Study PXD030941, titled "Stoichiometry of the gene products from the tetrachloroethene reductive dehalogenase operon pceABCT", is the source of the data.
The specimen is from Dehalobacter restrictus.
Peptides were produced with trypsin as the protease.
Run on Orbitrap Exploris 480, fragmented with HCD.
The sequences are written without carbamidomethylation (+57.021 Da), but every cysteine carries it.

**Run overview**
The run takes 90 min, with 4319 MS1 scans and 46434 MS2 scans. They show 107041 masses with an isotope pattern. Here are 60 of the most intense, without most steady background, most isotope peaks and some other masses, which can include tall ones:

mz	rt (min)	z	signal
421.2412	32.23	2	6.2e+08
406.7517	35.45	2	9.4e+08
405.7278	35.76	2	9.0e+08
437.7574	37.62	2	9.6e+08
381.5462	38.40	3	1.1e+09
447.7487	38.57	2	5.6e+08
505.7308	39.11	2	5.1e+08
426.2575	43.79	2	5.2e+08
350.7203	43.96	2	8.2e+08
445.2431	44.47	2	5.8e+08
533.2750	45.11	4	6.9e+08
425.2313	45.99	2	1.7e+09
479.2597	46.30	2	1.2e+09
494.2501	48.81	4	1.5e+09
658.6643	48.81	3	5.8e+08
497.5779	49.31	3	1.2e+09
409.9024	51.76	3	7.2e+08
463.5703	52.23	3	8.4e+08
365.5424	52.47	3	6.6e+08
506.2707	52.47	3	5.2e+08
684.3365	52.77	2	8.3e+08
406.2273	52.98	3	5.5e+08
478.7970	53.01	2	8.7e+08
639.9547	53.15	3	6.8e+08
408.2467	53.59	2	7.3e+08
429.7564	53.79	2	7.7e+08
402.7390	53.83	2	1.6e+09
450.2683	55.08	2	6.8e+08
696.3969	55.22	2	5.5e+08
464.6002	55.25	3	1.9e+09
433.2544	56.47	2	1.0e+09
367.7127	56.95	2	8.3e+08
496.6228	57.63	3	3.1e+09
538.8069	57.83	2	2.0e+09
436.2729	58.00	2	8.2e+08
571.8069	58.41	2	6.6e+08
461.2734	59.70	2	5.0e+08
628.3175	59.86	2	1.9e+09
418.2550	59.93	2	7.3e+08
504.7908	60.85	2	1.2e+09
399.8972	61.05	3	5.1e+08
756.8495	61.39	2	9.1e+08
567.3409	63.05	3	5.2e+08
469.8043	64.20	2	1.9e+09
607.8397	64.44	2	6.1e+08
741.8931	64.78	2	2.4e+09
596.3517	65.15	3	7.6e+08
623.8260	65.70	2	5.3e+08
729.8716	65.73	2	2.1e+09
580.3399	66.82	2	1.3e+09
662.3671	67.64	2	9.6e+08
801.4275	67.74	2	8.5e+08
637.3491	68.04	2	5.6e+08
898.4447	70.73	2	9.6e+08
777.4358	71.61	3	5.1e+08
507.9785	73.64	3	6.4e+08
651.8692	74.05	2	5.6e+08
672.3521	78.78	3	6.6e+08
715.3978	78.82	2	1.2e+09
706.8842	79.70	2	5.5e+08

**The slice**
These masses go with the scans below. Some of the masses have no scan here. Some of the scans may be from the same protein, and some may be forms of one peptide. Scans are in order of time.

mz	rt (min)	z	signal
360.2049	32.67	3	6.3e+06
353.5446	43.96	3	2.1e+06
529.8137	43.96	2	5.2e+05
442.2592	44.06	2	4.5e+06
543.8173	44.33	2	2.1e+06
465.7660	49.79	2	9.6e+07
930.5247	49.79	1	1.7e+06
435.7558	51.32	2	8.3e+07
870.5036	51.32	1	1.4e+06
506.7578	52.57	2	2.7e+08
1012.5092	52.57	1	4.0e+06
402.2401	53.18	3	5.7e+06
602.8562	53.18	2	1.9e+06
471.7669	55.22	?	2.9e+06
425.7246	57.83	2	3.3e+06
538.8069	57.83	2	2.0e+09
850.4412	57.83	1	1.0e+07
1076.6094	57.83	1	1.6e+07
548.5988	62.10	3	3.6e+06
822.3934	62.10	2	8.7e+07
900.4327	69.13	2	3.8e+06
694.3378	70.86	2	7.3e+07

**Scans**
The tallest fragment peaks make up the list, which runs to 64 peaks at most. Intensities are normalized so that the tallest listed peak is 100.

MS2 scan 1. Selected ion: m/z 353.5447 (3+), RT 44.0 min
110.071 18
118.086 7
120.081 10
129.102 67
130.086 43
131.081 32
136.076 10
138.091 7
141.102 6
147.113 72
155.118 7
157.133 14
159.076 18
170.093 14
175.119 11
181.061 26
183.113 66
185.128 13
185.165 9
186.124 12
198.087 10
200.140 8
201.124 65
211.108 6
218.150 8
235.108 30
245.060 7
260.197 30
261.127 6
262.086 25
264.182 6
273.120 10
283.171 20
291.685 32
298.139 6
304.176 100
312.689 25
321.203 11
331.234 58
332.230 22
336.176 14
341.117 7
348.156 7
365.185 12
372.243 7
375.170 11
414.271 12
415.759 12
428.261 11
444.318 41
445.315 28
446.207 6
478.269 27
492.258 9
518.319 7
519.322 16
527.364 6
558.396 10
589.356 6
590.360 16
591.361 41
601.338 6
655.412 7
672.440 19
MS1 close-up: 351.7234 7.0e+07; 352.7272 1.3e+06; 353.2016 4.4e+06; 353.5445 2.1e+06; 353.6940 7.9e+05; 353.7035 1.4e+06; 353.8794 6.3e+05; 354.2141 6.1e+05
Assigned peaks: 147.113 is y1 | 332.230 is y3 | 445.315 is y4 | 558.396 is y5 | 672.440 is y6 | 372.243 is y7^2 | 415.759 is y8^2 | 129.102 is y1-H2O | 130.086 is y1-NH3 | 655.412 is y6-NH3 | 211.108 is b2-H2O | 298.139 is b3-H2O | 201.124 is a2 | 273.120 is int SAN
First choice: EVSANLLGKK
How sure: 0.99
Competing matches: n/a
Protein: Trigger factor (GQ588_12240, A0A857DK92)

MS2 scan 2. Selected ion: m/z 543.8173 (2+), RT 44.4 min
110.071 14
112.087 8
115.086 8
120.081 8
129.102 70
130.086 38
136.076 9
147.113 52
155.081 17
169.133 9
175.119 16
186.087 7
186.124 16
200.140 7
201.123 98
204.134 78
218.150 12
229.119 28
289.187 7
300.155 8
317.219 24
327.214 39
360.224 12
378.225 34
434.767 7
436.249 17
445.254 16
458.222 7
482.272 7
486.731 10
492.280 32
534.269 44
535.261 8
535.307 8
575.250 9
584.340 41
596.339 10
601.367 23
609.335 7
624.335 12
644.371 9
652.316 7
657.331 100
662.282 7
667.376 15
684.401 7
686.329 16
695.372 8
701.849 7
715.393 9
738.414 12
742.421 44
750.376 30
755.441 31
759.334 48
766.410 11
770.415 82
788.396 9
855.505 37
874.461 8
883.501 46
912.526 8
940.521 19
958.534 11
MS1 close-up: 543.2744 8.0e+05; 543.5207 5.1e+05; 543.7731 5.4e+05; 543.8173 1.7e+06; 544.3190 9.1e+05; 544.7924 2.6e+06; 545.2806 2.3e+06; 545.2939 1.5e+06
Assigned peaks: 147.113 is y1 | 204.134 is y2 | 317.219 is y3 | 657.331 is b6 | 770.415 is b7 | 883.501 is b8 | 940.521 is b9 | 129.102 is y1-H2O | 130.086 is y1-NH3 | 186.124 is y2-H2O | 684.401 is y7-H2O | 742.421 is a7 | 855.505 is a8 | 912.526 is a9 | 535.307 is prec-NH3^2 | 112.087 is imm. R-NH3
First choice: REVSANLLGK
How sure: 0.75
Competing matches: n/a
Protein: Trigger factor (GQ588_12240, A0A857DK92), if the peptide is right

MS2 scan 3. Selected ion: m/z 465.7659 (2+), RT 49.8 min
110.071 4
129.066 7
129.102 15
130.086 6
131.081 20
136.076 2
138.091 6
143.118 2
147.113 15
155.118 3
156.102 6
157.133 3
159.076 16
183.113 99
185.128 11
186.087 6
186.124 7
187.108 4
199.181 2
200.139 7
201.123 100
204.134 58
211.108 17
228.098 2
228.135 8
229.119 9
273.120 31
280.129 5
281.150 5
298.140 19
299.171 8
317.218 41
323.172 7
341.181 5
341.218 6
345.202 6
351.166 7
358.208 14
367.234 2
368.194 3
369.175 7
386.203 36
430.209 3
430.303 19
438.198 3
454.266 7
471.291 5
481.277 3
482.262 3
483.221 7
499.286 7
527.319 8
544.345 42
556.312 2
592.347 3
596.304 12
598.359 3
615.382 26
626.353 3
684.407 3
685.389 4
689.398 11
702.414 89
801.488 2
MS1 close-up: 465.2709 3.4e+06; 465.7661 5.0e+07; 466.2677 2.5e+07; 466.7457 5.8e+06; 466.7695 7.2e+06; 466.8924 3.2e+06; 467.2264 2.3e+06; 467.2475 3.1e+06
Relative to scan 1, this peptide measures about 128.10 Da lighter. Shared peaks include that scan's y1. Moved by the same mass: scan 1's y3 to 204.134 (y2 here), y4 to 317.218 (y3 here), y5 to 430.303 (y4 here), y6 to 544.345 (y5 here).
Assigned peaks: 147.113 is y1 | 204.134 is y2 | 317.218 is y3 | 430.303 is y4 | 544.345 is y5 | 615.382 is y6 | 702.414 is y7 | 801.488 is y8 | 229.119 is b2 | 129.102 is y1-H2O | 130.086 is y1-NH3 | 186.124 is y2-H2O | 187.108 is y2-NH3 | 527.319 is y5-NH3 | 598.359 is y6-NH3 | 684.407 is y7-H2O | 685.389 is y7-NH3 | 211.108 is b2-H2O | 298.140 is b3-H2O | 369.175 is b4-H2O | 483.221 is b5-H2O | 596.304 is b6-H2O | 201.123 is a2 | 131.081 is int SA-CO | 159.076 is int SA | 186.087 is int AN | 200.139 is int NL-CO | 228.135 is int NL | 273.120 is int SAN | 299.171 is int ANL | 341.218 is int NLL | 386.203 is int SANL
First choice: EVSANLLGK
How sure: 0.99
Competing matches: n/a
Protein: Trigger factor (GQ588_12240, A0A857DK92)

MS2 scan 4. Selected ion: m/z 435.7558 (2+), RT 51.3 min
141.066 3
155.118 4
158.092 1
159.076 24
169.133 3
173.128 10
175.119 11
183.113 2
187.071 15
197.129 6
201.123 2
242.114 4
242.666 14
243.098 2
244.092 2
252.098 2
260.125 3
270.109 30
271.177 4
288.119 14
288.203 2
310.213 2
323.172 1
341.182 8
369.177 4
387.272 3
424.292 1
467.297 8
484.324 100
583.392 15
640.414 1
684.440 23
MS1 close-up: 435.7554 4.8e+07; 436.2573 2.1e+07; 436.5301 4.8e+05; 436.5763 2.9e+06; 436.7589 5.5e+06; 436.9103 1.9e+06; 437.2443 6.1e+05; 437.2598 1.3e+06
Assigned peaks: 175.119 is y1 | 288.203 is y2 | 387.272 is y3 | 484.324 is y4 | 242.666 is y4^2 | 583.392 is y5 | 684.440 is y6 | 187.071 is b2 | 288.119 is b3 | 158.092 is y1-NH3 | 271.177 is y2-NH3 | 467.297 is y4-NH3 | 270.109 is b3-H2O | 369.177 is b4-H2O | 159.076 is a2 | 260.125 is a3 | 169.133 is int VP-CO | 173.128 is int TV-CO | 183.113 is int TV-H2O | 197.129 is int VP | 201.123 is int TV | 310.213 is int PVI
First choice: DATVPVIR
How sure: 0.99
Competing matches: n/a
Protein: Trigger factor (GQ588_12240, A0A857DK92)

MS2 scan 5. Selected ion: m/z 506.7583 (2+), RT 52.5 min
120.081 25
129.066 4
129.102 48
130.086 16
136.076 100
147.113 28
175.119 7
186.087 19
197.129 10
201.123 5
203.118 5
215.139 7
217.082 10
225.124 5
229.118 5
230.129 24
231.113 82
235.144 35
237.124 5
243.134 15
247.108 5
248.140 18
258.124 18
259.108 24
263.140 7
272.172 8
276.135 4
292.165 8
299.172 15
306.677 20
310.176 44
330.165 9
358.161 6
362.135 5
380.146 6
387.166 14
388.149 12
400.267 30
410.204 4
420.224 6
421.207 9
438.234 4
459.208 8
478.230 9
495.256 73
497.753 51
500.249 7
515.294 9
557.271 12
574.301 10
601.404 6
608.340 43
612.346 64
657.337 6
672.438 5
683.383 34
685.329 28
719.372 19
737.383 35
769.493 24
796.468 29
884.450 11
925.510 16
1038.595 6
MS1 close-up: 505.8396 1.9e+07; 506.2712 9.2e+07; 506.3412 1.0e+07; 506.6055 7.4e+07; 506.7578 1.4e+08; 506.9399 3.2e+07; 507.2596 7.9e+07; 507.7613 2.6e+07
Assigned peaks: 147.113 is y1 | 310.176 is y2 | 438.234 is y3 | 495.256 is y4 | 608.340 is y5 | 737.383 is y6 | 884.450 is y7 | 276.135 is b2 | 129.102 is y1-H2O | 130.086 is y1-NH3 | 292.165 is y2-H2O | 420.224 is y3-H2O | 421.207 is y3-NH3 | 478.230 is y4-NH3 | 719.372 is y6-H2O | 258.124 is b2-H2O | 259.108 is b2-NH3 | 387.166 is b3-H2O | 388.149 is b3-NH3 | 500.249 is b4-H2O | 557.271 is b5-H2O | 685.329 is b6-H2O | 248.140 is a2 | 497.753 is prec-H2O^2 | 186.087 is int GQ | 215.139 is int EL-CO | 225.124 is int EL-H2O | 243.134 is int EL | 299.172 is int LGQ | 120.081 is imm. F | 136.076 is imm. Y
First choice: QFELGQYK
How sure: 0.99
Competing matches: n/a
Protein: Trigger factor (GQ588_12240, A0A857DK92)
Likely co-fragmented peptide: VYTDLELAPDKPR (3+), giving 175.119 is y1 | 263.140 is b2 | 272.172 is y2 | 400.267 is y3 | 515.294 is y4 | 612.346 is y5 | 683.383 is y6 | 796.468 is y7 | 925.510 is y8 | 1038.595 is y9

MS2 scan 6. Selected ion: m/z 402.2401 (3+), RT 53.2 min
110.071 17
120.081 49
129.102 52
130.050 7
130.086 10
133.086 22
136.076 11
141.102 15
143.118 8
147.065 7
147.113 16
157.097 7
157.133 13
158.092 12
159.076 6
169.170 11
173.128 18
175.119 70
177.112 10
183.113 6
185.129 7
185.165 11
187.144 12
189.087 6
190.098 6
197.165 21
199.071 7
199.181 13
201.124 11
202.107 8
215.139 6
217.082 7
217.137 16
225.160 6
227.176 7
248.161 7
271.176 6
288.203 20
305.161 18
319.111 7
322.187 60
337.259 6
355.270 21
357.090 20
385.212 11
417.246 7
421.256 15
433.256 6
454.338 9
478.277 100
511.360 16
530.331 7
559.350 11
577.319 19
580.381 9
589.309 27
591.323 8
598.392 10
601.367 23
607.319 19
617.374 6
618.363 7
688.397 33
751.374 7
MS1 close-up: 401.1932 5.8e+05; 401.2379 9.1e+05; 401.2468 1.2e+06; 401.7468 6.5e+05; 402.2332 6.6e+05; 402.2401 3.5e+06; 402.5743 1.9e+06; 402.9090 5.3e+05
Assigned peaks: 175.119 is y1 | 322.187 is y2 | 421.256 is y3 | 478.277 is y4 | 607.319 is y5 | 751.374 is y7 | 355.270 is b3 | 454.338 is b4 | 511.360 is b5 | 598.392 is b6 | 158.092 is y1-NH3 | 305.161 is y2-NH3 | 589.309 is y5-H2O | 225.160 is b2-NH3 | 337.259 is b3-H2O | 580.381 is b6-H2O | 433.256 is b9-H2O^2 | 129.102 is int VG-CO | 157.097 is int VG | 189.087 is int SE-CO | 199.071 is int SE-H2O | 199.181 is int LI-CO | 217.082 is int SE | 227.176 is int LI | 120.081 is imm. F
First choice: KLIVGSEGVFR
How sure: 0.99
Competing matches: n/a
Protein: Trigger factor (GQ588_12240, A0A857DK92)

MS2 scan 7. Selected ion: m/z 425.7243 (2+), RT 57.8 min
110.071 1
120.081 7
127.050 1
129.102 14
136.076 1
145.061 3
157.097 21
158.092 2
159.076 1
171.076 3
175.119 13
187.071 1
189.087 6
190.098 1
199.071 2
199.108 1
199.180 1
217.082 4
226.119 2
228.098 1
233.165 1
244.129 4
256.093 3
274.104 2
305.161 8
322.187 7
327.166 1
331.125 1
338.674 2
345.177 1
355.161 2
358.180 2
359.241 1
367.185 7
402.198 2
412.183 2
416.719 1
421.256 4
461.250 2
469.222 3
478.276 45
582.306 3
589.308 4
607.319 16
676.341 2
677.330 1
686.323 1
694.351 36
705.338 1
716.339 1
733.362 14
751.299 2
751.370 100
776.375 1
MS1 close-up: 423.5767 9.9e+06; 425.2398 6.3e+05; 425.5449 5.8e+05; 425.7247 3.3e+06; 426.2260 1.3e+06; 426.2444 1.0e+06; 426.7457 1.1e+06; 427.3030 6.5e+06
Against scan 6, the neutral mass is about 354.26 Da lighter. Shared peaks include that scan's y1, y2, y3, y4, y5 and y7. Moved by the same mass: scan 6's b5 to 157.097 (b2 here), b6 to 244.129 (b3 here).
Assigned peaks: 175.119 is y1 | 322.187 is y2 | 421.256 is y3 | 478.276 is y4 | 607.319 is y5 | 694.351 is y6 | 751.370 is y7 | 157.097 is b2 | 244.129 is b3 | 158.092 is y1-NH3 | 305.161 is y2-NH3 | 461.250 is y4-NH3 | 589.308 is y5-H2O | 677.330 is y6-NH3 | 338.674 is y6-H2O^2 | 733.362 is y7-H2O | 367.185 is y7-H2O^2 | 226.119 is b3-H2O | 355.161 is b4-H2O | 412.183 is b5-H2O | 129.102 is a2 | 416.719 is prec-H2O^2 | 127.050 is int GS-H2O | 145.061 is int GS | 159.076 is int EG-CO | 187.071 is int EG | 189.087 is int SE-CO | 199.071 is int SE-H2O | 217.082 is int SE | 256.093 is int GSE-H2O | 274.104 is int GSE | 331.125 is int GSEG | 120.081 is imm. F
First choice: VGSEGVFR
How sure: 0.99
Competing matches: n/a
Protein: Trigger factor (GQ588_12240, A0A857DK92)

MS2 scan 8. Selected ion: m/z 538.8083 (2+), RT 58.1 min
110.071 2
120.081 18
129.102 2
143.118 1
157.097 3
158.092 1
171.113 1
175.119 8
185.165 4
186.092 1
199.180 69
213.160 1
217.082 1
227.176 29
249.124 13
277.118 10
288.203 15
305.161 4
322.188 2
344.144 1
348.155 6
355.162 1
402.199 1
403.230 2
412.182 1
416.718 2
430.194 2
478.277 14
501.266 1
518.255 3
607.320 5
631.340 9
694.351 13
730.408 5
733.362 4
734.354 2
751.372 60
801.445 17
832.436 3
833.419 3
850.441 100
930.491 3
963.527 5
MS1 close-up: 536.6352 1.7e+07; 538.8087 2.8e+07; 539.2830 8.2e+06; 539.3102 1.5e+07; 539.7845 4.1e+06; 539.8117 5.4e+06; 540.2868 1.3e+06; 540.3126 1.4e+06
Relative to scan 6, the neutral mass is about 128.10 Da lighter. Recurring here: scan 6's y1, y2, y4, y5 and y7. Moved by the same mass: that scan's b3 to 227.176 (b2 here).
Assigned peaks: 175.119 is y1 | 322.188 is y2 | 478.277 is y4 | 607.320 is y5 | 694.351 is y6 | 751.372 is y7 | 850.441 is y8 | 963.527 is y9 | 227.176 is b2 | 158.092 is y1-NH3 | 305.161 is y2-NH3 | 733.362 is y7-H2O | 734.354 is y7-NH3 | 832.436 is y8-H2O | 833.419 is y8-NH3 | 416.718 is y8-H2O^2 | 199.180 is a2 | 129.102 is int VG-CO | 157.097 is int VG | 185.165 is int IV-CO | 213.160 is int IV | 217.082 is int SE | 120.081 is imm. F
First choice: LIVGSEGVFR
How sure: 0.99
Competing matches: n/a
Protein: Trigger factor (GQ588_12240, A0A857DK92)

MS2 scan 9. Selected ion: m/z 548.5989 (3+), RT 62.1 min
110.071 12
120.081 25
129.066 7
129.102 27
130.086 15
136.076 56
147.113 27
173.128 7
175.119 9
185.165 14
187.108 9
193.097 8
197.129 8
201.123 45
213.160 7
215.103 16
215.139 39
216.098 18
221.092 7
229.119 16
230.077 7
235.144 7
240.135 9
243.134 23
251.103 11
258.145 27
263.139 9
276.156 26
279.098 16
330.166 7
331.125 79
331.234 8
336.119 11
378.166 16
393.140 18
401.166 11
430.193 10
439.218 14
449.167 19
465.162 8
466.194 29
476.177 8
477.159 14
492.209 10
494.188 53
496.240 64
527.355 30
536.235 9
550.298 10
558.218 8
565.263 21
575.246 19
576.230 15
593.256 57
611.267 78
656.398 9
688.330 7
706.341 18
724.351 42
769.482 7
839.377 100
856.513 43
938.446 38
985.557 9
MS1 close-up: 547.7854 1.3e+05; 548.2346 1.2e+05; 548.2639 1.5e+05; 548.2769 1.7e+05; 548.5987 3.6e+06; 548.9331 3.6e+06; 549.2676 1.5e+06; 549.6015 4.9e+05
Assigned peaks: 147.113 is y1 | 276.156 is y2 | 439.218 is y3 | 496.240 is y4 | 611.267 is y5 | 724.351 is y6 | 839.377 is y7 | 938.446 is y8 | 216.098 is b2 | 331.125 is b3 | 494.188 is b4 | 593.256 is b5 | 706.341 is b6 | 129.102 is y1-H2O | 130.086 is y1-NH3 | 258.145 is y2-H2O | 476.177 is b4-H2O | 477.159 is b4-NH3 | 575.246 is b5-H2O | 576.230 is b5-NH3 | 688.330 is b6-H2O | 466.194 is a4 | 565.263 is a5 | 185.165 is int VI-CO | 187.108 is int VD-CO | 193.097 is int GY-CO | 201.123 is int DI-CO | 213.160 is int VI | 215.103 is int VD | 221.092 is int GY | 229.119 is int DI | 230.077 is int ND | 235.144 is int YV-CO | 251.103 is int DY-CO | 263.139 is int YV | 279.098 is int DY | 336.119 is int DGY | 378.166 is int DYV | 393.140 is int NDY | 401.166 is int DIDG | 465.162 is int DGYE | 492.209 is int NDYV | 136.076 is imm. Y
First choice: TNDYVIVDIDGYEK
How sure: 0.99
Competing matches: n/a
Protein: Trigger factor (GQ588_12240, A0A857DK92)

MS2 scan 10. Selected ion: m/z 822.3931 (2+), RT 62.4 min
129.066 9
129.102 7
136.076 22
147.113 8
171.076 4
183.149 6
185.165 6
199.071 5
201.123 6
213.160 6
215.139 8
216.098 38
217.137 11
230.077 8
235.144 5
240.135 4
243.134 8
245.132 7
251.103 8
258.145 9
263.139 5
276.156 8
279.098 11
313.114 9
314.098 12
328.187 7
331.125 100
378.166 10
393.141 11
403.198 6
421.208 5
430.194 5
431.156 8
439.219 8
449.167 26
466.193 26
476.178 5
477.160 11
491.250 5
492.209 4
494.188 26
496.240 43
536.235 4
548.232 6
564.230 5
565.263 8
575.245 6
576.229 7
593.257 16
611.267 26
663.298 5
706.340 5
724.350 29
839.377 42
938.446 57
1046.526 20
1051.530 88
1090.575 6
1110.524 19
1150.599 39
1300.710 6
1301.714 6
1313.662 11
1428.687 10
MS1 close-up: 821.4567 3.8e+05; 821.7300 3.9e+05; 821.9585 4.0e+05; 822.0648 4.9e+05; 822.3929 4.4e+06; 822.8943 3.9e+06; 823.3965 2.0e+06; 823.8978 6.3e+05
The same neutral mass as scan 9, in a different charge state and at about the same time. Recurring here: that scan's y1, y2, y3, y4, y5, y6, y7 and y8.
Assigned peaks: 147.113 is y1 | 276.156 is y2 | 439.219 is y3 | 496.240 is y4 | 611.267 is y5 | 724.350 is y6 | 839.377 is y7 | 938.446 is y8 | 1051.530 is y9 | 1150.599 is y10 | 1313.662 is y11 | 1428.687 is y12 | 216.098 is b2 | 331.125 is b3 | 494.188 is b4 | 593.257 is b5 | 706.340 is b6 | 129.102 is y1-H2O | 258.145 is y2-H2O | 421.208 is y3-H2O | 199.071 is b2-NH3 | 313.114 is b3-H2O | 314.098 is b3-NH3 | 476.178 is b4-H2O | 477.160 is b4-NH3 | 575.245 is b5-H2O | 576.229 is b5-NH3 | 466.193 is a4 | 565.263 is a5 | 185.165 is int VI-CO | 213.160 is int VI | 230.077 is int ND | 235.144 is int YV-CO | 251.103 is int DY-CO | 263.139 is int YV | 279.098 is int DY | 328.187 is int IVD | 378.166 is int DYV | 393.141 is int NDY | 491.250 is int DYVI | 492.209 is int NDYV | 136.076 is imm. Y
First choice: TNDYVIVDIDGYEK
How sure: 0.99
Competing matches: n/a
Protein: Trigger factor (GQ588_12240, A0A857DK92)

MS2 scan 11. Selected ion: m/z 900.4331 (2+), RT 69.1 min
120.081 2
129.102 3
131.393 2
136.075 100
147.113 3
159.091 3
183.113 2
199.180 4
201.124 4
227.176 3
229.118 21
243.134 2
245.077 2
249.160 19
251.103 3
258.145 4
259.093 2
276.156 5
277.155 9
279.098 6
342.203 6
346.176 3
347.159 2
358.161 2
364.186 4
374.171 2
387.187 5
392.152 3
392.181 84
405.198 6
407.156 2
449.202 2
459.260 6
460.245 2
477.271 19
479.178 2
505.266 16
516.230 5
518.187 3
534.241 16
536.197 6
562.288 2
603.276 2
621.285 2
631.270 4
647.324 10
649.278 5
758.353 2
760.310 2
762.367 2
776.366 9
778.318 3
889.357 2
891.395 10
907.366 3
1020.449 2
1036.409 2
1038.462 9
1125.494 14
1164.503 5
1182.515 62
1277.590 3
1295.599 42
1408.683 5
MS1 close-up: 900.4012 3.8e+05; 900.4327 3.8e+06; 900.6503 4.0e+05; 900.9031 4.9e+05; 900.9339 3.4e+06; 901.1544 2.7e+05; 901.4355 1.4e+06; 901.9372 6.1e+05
Assigned peaks: 147.113 is y1 | 276.156 is y2 | 405.198 is y3 | 534.241 is y4 | 647.324 is y5 | 776.366 is y6 | 891.395 is y7 | 1038.462 is y8 | 1125.494 is y9 | 1182.515 is y10 | 1295.599 is y11 | 1408.683 is y12 | 229.118 is b2 | 392.181 is b3 | 505.266 is b4 | 129.102 is y1-H2O | 258.145 is y2-H2O | 387.187 is y3-H2O | 516.230 is y4-H2O | 758.353 is y6-H2O | 1020.449 is y8-H2O | 1164.503 is y10-H2O | 1277.590 is y11-H2O | 374.171 is b3-H2O | 201.124 is a2 | 364.186 is a3 | 477.271 is a4 | 199.180 is int II-CO | 227.176 is int II | 243.134 is int EI | 245.077 is int DE | 249.160 is int YI-CO | 251.103 is int DY-CO | 259.093 is int EE | 277.155 is int YI | 279.098 is int DY | 358.161 is int DEI | 407.156 is int GSFD | 479.178 is int SFDE | 120.081 is imm. F | 136.075 is imm. Y
First choice: LDYIIGSFDEIEEEK
How sure: 0.99
Competing matches: n/a
Protein: Trigger factor (GQ588_12240, A0A857DK92)

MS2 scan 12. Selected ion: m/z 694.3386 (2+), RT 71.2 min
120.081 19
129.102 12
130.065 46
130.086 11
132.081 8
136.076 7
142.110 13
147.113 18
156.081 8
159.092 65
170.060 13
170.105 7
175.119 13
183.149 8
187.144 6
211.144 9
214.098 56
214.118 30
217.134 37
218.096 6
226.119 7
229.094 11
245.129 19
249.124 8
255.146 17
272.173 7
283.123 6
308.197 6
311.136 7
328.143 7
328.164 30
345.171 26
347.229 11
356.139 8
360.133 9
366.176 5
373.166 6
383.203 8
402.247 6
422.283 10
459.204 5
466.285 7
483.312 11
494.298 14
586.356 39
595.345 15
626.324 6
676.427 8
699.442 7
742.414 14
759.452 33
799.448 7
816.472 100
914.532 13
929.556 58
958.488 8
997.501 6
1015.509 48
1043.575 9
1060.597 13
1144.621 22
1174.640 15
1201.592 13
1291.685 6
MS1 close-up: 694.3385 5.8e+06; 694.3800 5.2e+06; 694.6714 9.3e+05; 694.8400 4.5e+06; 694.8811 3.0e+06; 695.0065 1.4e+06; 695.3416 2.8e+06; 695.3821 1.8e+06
Assigned peaks: 147.113 is y1 | 347.229 is y3 | 494.298 is y4 | 595.345 is y5 | 742.414 is y6 | 958.488 is y8 | 1015.509 is y9 | 1201.592 is y10 | 373.166 is b2 | 129.102 is y1-H2O | 130.086 is y1-NH3 | 997.501 is y9-H2O | 345.171 is a2 | 120.081 is imm. F | 159.092 is imm. W
First choice: WWGSEFTFTVK
How sure: 0.99
Competing matches: n/a
Protein: Trigger factor (GQ588_12240, A0A857DK92)
Likely co-fragmented peptide: VNNMLGPFLNLR (2+), giving 175.119 is y1 | 214.118 is b2 | 328.164 is b3 | 402.247 is y3 | 459.204 is b4 | 759.452 is y6 | 816.472 is y7 | 929.556 is y8 | 1060.597 is y9 | 1174.640 is y10

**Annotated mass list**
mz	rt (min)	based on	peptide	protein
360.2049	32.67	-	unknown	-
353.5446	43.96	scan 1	EVSANLLGKK	Trigger factor (A0A857DK92)
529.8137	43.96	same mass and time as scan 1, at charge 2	EVSANLLGKK	Trigger factor (A0A857DK92)
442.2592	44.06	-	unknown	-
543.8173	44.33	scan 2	REVSANLLGK (uncertain)	Trigger factor (A0A857DK92), if the peptide is right
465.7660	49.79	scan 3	EVSANLLGK	Trigger factor (A0A857DK92)
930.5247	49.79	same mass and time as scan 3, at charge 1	EVSANLLGK	Trigger factor (A0A857DK92)
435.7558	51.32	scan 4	DATVPVIR	Trigger factor (A0A857DK92)
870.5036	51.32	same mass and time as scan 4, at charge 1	DATVPVIR	Trigger factor (A0A857DK92)
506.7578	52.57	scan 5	QFELGQYK	Trigger factor (A0A857DK92)
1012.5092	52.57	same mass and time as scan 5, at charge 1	QFELGQYK	Trigger factor (A0A857DK92)
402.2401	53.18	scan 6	KLIVGSEGVFR	Trigger factor (A0A857DK92)
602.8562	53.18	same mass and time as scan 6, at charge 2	KLIVGSEGVFR	Trigger factor (A0A857DK92)
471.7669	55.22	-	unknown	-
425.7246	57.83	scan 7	VGSEGVFR	Trigger factor (A0A857DK92)
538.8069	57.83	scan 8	LIVGSEGVFR	Trigger factor (A0A857DK92)
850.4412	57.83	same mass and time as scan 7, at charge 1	VGSEGVFR	Trigger factor (A0A857DK92)
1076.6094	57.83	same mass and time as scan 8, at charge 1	LIVGSEGVFR	Trigger factor (A0A857DK92)
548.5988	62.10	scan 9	TNDYVIVDIDGYEK	Trigger factor (A0A857DK92)
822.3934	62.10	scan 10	TNDYVIVDIDGYEK	Trigger factor (A0A857DK92)
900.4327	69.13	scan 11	LDYIIGSFDEIEEEK	Trigger factor (A0A857DK92)
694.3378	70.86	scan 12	WWGSEFTFTVK	Trigger factor (A0A857DK92)

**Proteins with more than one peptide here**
- Scans 1, 3, 4, 5, 6, 7, 8, 9, 10, 11 and 12: 10 peptides of Trigger factor (GQ588_12240, A0A857DK92). These scans cover residues 3-10, 30-44, 51-72, 77-97 and 118-128 of its 316 residues. Scan 2 may belong here too.